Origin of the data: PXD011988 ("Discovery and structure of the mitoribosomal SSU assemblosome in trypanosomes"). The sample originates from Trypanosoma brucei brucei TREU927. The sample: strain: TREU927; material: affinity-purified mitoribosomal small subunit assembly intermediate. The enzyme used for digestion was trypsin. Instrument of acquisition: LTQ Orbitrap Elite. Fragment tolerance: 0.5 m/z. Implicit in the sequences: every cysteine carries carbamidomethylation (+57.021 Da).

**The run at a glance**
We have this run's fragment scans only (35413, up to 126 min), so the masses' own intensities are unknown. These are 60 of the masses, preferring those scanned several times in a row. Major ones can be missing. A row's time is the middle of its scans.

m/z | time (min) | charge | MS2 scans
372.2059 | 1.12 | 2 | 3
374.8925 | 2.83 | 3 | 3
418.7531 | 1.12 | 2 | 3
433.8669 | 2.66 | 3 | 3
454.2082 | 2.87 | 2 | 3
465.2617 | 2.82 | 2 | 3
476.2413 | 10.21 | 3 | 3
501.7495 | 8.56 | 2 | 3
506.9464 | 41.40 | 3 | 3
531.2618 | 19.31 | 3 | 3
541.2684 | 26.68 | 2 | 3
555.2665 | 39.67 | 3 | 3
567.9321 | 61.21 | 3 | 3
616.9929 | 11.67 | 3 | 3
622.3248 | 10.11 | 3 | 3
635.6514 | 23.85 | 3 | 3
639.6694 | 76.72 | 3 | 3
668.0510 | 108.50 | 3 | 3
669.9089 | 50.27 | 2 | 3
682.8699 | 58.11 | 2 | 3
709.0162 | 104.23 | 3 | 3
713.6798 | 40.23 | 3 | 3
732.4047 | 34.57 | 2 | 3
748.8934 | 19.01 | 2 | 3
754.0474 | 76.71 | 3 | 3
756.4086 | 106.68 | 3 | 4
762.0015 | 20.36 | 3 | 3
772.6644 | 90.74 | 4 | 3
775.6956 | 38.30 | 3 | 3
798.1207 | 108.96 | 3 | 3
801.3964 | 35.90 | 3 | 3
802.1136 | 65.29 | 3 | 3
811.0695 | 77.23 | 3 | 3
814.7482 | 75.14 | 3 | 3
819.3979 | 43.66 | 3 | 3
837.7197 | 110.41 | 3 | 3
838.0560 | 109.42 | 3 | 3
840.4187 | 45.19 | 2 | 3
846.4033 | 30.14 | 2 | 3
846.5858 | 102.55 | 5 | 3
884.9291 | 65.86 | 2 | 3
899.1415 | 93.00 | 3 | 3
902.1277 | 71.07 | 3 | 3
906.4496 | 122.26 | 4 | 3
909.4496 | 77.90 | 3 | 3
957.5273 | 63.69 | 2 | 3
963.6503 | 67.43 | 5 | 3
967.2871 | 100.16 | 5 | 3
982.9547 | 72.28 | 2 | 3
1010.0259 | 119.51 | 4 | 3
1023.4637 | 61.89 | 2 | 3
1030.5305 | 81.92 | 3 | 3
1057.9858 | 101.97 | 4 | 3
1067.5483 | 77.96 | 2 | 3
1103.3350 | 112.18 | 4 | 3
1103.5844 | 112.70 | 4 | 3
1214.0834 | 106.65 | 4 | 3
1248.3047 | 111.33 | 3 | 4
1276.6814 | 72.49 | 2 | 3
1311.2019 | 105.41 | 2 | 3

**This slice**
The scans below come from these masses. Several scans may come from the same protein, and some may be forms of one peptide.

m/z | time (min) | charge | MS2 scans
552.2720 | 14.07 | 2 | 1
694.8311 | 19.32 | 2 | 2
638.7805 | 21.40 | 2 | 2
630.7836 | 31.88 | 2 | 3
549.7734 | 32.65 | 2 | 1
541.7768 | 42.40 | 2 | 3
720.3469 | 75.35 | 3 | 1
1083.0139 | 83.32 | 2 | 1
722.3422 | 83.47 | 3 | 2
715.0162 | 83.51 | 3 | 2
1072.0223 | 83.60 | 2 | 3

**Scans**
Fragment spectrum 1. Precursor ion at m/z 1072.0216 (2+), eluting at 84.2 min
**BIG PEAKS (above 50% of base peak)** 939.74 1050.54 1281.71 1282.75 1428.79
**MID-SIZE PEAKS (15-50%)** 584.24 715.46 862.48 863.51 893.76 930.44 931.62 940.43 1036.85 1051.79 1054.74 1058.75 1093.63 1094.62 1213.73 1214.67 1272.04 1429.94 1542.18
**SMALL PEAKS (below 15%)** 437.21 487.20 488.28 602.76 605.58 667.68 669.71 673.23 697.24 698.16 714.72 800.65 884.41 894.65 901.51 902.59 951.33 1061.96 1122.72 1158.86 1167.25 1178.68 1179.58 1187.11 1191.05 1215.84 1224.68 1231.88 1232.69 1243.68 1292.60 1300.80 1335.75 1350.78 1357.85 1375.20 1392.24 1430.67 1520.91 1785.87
Annotation: y8 930.44, y9 1093.63, y10 1224.68, y11 1281.71, y12 1428.79, y15 1785.87, y15++ 893.76, y16++ 951.33, b6 715.46, b7 862.48, b9 1050.54, b10 1213.73, b4-H2O 437.21, b8-H2O 901.51, b11-H2O 1292.60, b7 isotope 863.51, y9 isotope 1094.62, y11 isotope 1282.75, y12 isotope 1429.94
First choice: ELDPFIFGMYPEVEELSK
Probability correct: 99%
Not ruled out: n/a
Protein: Large ribosomal subunit protein uL4m (Tb11.02.3810, Q385G8)

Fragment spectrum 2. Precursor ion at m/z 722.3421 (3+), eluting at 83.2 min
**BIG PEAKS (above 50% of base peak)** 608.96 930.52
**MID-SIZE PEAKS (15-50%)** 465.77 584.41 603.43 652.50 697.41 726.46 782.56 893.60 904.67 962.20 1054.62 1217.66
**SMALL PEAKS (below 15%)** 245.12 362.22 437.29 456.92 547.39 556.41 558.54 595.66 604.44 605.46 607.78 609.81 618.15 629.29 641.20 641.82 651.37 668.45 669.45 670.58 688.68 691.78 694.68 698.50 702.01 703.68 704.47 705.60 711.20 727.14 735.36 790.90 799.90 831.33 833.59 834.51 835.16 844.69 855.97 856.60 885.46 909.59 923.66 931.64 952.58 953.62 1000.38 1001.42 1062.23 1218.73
Annotation: no ion series assigned
First choice: no reliable match

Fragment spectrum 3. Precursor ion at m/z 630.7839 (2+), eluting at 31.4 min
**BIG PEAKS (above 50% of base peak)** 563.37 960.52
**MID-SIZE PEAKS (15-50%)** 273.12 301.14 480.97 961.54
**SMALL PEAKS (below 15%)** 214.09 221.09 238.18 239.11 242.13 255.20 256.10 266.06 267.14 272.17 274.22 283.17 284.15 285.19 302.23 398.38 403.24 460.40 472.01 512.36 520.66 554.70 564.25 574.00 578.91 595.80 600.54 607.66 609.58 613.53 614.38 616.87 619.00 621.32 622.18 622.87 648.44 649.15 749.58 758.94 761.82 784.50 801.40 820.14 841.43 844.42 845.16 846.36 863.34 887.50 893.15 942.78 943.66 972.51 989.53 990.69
Annotation: y2 272.17, y4 460.40, y6 648.44, y7 749.58, y8 863.34, y9 960.52, y9++ 480.97, y10++ 574.00, b2 301.14, b5 613.53, b9 989.53, b2-H2O 283.17, a2 273.12, precursor-H2O++ 622.18, b5 isotope 614.38, y9 isotope 961.54, b9 isotope 990.69
First choice: NWPNTGMGMPR
Probability correct: 99%
Not ruled out: n/a
Protein: Large ribosomal subunit protein uL4m (Tb11.02.3810, Q385G8)

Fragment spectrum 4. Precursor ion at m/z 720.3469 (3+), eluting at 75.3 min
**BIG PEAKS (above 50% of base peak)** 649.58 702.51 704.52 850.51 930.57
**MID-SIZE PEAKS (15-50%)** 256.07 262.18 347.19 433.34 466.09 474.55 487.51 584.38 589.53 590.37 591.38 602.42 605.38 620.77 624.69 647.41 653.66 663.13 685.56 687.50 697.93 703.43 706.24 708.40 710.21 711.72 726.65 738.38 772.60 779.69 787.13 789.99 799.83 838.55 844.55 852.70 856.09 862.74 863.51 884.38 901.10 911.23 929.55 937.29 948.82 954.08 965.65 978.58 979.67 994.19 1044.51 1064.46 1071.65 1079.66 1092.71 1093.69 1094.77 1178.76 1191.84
Annotation: y3 347.19, y5 605.38, y6 704.52, y8 930.57, y8++ 466.09, y10++ 620.77, y11++ 649.58, y13++ 779.69, b5 602.42, b7 862.74, b5-H2O 584.38, y6-NH3 or a6 687.50
First choice: ELDPFIFGM[Oxidation]YPEVEELSK
Probability correct: 99%
Not ruled out: n/a
Protein: Large ribosomal subunit protein uL4m (Tb11.02.3810, Q385G8)

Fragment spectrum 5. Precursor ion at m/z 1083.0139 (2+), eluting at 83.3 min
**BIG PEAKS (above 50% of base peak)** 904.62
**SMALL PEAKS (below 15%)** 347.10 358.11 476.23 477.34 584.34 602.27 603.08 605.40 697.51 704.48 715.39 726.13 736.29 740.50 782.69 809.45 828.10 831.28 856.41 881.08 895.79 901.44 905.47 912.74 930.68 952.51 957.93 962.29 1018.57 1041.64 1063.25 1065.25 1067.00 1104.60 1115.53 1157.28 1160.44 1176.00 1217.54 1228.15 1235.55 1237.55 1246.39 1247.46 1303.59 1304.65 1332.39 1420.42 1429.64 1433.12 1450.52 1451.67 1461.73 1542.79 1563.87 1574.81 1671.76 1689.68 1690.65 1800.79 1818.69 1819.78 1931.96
Annotation: no ion series assigned
First choice: unidentified

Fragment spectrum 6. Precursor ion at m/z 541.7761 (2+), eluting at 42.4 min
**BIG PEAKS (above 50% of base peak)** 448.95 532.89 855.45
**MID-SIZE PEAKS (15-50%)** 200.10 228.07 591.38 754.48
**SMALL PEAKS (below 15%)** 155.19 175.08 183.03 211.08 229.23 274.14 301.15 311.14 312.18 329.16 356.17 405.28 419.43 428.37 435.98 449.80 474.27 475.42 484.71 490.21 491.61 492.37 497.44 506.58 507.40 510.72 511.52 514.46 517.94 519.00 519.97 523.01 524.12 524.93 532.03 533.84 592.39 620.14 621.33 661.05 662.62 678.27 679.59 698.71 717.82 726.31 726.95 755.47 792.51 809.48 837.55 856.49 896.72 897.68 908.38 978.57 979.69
Annotation: y1 175.08, y2 274.14, y3 405.28, y4 591.38, y5 754.48, y6 855.45, y7++ 484.71, b2 228.07, b3 329.16, b5 678.27, b7 908.38, b2-NH3 211.08, b3-H2O 311.14, b4-H2O 474.27, a2 200.10, precursor-H2O++ 532.89, b4-H2O isotope 475.42, y4 isotope 592.39, y5 isotope 755.47, y6 isotope 856.49
First choice: NLTYWMVR
Probability correct: 99%
Not ruled out: n/a
Protein: Large ribosomal subunit protein uL4m (Tb11.02.3810, Q385G8)

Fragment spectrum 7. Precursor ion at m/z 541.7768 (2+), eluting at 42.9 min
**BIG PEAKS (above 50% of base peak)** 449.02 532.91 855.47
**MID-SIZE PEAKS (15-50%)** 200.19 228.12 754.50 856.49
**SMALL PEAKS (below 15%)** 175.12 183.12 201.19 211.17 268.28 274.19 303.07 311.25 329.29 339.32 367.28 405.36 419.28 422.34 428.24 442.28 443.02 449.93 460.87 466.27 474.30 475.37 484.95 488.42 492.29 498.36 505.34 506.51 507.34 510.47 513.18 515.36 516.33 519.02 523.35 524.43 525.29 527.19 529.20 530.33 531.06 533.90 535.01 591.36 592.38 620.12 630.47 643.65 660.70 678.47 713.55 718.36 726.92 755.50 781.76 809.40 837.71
Same precursor as scan 6. Recurring here: that scan's b3, b5, y1, y2, y3, y4, y5 and y6.
Annotation: y1 175.12, y2 274.19, y3 405.36, y4 591.36, y5 754.50, y6 855.47, b2 228.12, b3 329.29, b5 678.47, b6 809.40, b2-NH3 211.17, b4-H2O 474.30, a2 200.19, precursor-H2O++ 532.91, y4 isotope 592.38, y5 isotope 755.50, y6 isotope 856.49
First choice: NLTYWMVR
Probability correct: 99%
Not ruled out: n/a
Protein: Large ribosomal subunit protein uL4m (Tb11.02.3810, Q385G8)

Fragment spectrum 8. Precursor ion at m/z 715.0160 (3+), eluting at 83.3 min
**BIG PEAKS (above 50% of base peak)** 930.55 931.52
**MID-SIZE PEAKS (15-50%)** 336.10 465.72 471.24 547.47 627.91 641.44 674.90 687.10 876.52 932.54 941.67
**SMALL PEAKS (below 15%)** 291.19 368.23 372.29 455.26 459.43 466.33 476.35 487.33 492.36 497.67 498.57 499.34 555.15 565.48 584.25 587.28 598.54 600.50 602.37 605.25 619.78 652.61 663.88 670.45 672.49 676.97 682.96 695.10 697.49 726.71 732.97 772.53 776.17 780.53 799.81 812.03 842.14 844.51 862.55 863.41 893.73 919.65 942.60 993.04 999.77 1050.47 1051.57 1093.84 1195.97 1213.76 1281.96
The same neutral mass as scan 1, at another charge. Recurring here: that scan's b7, b9, b10, y8, y9 and y15++.
Annotation: y4 476.35, y5 605.25, y8 930.55, y8++ 465.72, y9 1093.84, y9++ 547.47, y11++ 641.44, y15++ 893.73, b4 455.26, b5 602.37, b7 862.55, b8 919.65, b9 1050.47, b10 1213.76, y5-H2O 587.28, b5-H2O 584.25, b6-H2O 697.49, b7-H2O 844.51, b10-H2O++ 598.54, y8 isotope 931.52
First choice: ELDPFIFGMYPEVEELSK
Probability correct: 99%
Not ruled out: n/a
Protein: Large ribosomal subunit protein uL4m (Tb11.02.3810, Q385G8)

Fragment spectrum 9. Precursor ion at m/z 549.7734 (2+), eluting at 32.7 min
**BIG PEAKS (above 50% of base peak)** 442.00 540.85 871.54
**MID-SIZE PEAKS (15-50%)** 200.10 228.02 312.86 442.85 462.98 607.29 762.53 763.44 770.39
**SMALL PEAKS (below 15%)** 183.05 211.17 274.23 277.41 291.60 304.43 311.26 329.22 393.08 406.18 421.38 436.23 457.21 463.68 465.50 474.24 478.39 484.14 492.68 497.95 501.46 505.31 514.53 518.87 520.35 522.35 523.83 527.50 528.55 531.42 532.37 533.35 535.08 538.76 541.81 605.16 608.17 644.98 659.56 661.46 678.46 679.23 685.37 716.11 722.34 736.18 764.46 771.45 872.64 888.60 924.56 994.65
Compared with scan 7, this peptide measures about 15.99 Da heavier. Recurring here: that scan's b2, b3, b5 and y2. Moved by the same mass: that scan's y3 to 421.38, y4 to 607.29, y5 to 770.39, y6 to 871.54.
Annotation: y2 274.23, y3 421.38, y4 607.29, y5 770.39, y6 871.54, b2 228.02, b3 329.22, b5 678.46, b7 924.56, b2-NH3 211.17, b3-H2O 311.26, b4-H2O 474.24, b5-NH3 661.46, a2 200.10, precursor-H2O++ 540.85, y4 isotope 608.17, y5 isotope 771.45, y6 isotope 872.64
First choice: NLTYWM[Oxidation]VR
Probability correct: 99%
Not ruled out: n/a
Protein: Large ribosomal subunit protein uL4m (Tb11.02.3810, Q385G8)

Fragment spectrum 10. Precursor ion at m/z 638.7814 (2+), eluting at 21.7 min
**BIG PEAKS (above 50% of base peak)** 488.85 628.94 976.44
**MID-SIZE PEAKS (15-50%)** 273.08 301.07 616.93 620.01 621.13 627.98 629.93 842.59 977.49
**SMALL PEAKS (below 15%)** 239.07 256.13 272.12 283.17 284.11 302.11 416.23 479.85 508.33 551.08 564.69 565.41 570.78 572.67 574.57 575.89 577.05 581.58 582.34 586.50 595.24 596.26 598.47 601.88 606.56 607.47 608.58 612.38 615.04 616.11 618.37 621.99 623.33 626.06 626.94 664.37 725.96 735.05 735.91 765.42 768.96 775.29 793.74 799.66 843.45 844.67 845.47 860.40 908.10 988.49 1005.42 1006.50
Compared with scan 3, this peptide measures about 15.99 Da heavier. Recurring here: scan 3's b2 and y2. Moved by the same mass, divided by the ion's charge: that scan's b9 to 1005.42, y6 to 664.37, y7 to 765.42, y9 to 976.44, y9++ to 488.85.
Annotation: y2 272.12, y5 607.47, y6 664.37, y7 765.42, y9 976.44, y9++ 488.85, b2 301.07, b9 1005.42, y9-H2O++ 479.85, b2-H2O 283.17, b5-H2O 595.24, b5-NH3 596.26, b9-NH3 988.49, a2 273.08, y5 isotope 608.58, y9 isotope 977.49, b9 isotope 1006.50
First choice: NWPNTGM[Oxidation]GMPR
Probability correct: 80%
Not ruled out: NWPNTGMGM[Oxidation]PR (20%)
Protein: Large ribosomal subunit protein uL4m (Tb11.02.3810, Q385G8)

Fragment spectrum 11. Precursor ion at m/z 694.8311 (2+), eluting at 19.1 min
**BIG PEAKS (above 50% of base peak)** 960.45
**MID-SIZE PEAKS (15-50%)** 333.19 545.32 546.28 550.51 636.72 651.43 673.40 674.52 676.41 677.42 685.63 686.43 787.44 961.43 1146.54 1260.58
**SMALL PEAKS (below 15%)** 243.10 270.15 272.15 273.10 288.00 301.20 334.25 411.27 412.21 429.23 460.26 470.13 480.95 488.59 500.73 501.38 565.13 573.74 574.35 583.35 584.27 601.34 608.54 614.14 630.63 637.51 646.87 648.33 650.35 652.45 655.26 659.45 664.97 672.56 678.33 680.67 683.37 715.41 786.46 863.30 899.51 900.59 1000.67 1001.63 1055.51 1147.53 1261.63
Against scan 3, the neutral mass is about 128.09 Da heavier. Recurring here: scan 3's y2, y4, y6, y8, y9, y9++ and y10++. Shifted by that mass: scan 3's b2 to 429.23 (b3 here).
Annotation: y2 272.15, y4 460.26, y6 648.33, y8 863.30, y9 960.45, y9++ 480.95, y10 1146.54, y10++ 573.74, y11 1260.58, b2 243.10, b3 429.23, b3-H2O 411.27, b3-NH3 412.21, precursor-H2O++ 685.63, y9 isotope 961.43, y10 isotope 1147.53, y11 isotope 1261.63
First choice: KNWPNTGMGMPR
Probability correct: 99%
Not ruled out: n/a
Protein: Large ribosomal subunit protein uL4m (Tb11.02.3810, Q385G8)

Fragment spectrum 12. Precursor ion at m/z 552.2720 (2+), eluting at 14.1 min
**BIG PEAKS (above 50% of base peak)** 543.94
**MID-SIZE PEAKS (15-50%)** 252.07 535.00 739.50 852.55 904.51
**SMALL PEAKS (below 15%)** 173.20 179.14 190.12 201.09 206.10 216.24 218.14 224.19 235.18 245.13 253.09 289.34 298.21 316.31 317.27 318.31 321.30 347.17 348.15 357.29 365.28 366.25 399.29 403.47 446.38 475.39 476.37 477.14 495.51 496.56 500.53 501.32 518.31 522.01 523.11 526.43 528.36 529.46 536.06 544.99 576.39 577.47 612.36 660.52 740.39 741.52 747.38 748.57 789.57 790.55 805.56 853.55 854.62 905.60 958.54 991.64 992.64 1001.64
Annotation: y3 289.34, y4 475.39, y5 576.39, y6 739.50, y7 852.55, y8++ 495.51, b2 252.07, b3 365.28, b4 528.36, b2-NH3 235.18, b3-NH3 348.15, b3 isotope 366.25, y5 isotope 577.47, y6 isotope 740.39, y7 isotope 853.55
First choice: NHLYTWGGR
Probability correct: 99%
Not ruled out: n/a
Protein: Large ribosomal subunit protein uL4m (Tb11.02.3810, Q385G8)

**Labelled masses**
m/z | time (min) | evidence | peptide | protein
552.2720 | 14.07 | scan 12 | NHLYTWGGR | Large ribosomal subunit protein uL4m (Q385G8)
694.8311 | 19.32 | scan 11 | KNWPNTGMGMPR | Large ribosomal subunit protein uL4m (Q385G8)
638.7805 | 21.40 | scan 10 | NWPNTGM[Oxidation]GMPR (site uncertain) | Large ribosomal subunit protein uL4m (Q385G8)
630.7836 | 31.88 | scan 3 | NWPNTGMGMPR | Large ribosomal subunit protein uL4m (Q385G8)
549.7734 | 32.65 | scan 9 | NLTYWM[Oxidation]VR | Large ribosomal subunit protein uL4m (Q385G8)
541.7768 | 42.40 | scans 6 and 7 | NLTYWMVR | Large ribosomal subunit protein uL4m (Q385G8)
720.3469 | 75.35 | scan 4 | ELDPFIFGM[Oxidation]YPEVEELSK | Large ribosomal subunit protein uL4m (Q385G8)
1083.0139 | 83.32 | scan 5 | unknown | -
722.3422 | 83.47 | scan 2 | unknown | -
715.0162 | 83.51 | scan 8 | ELDPFIFGMYPEVEELSK | Large ribosomal subunit protein uL4m (Q385G8)
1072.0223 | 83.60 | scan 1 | ELDPFIFGMYPEVEELSK | Large ribosomal subunit protein uL4m (Q385G8)

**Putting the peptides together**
- Scans 1, 3, 4, 6, 7, 8, 9, 10, 11 and 12: 5 peptides of Large ribosomal subunit protein uL4m (Tb11.02.3810, Q385G8). These scans cover residues 21-46, 67-78 and 84-92 of its 351 residues.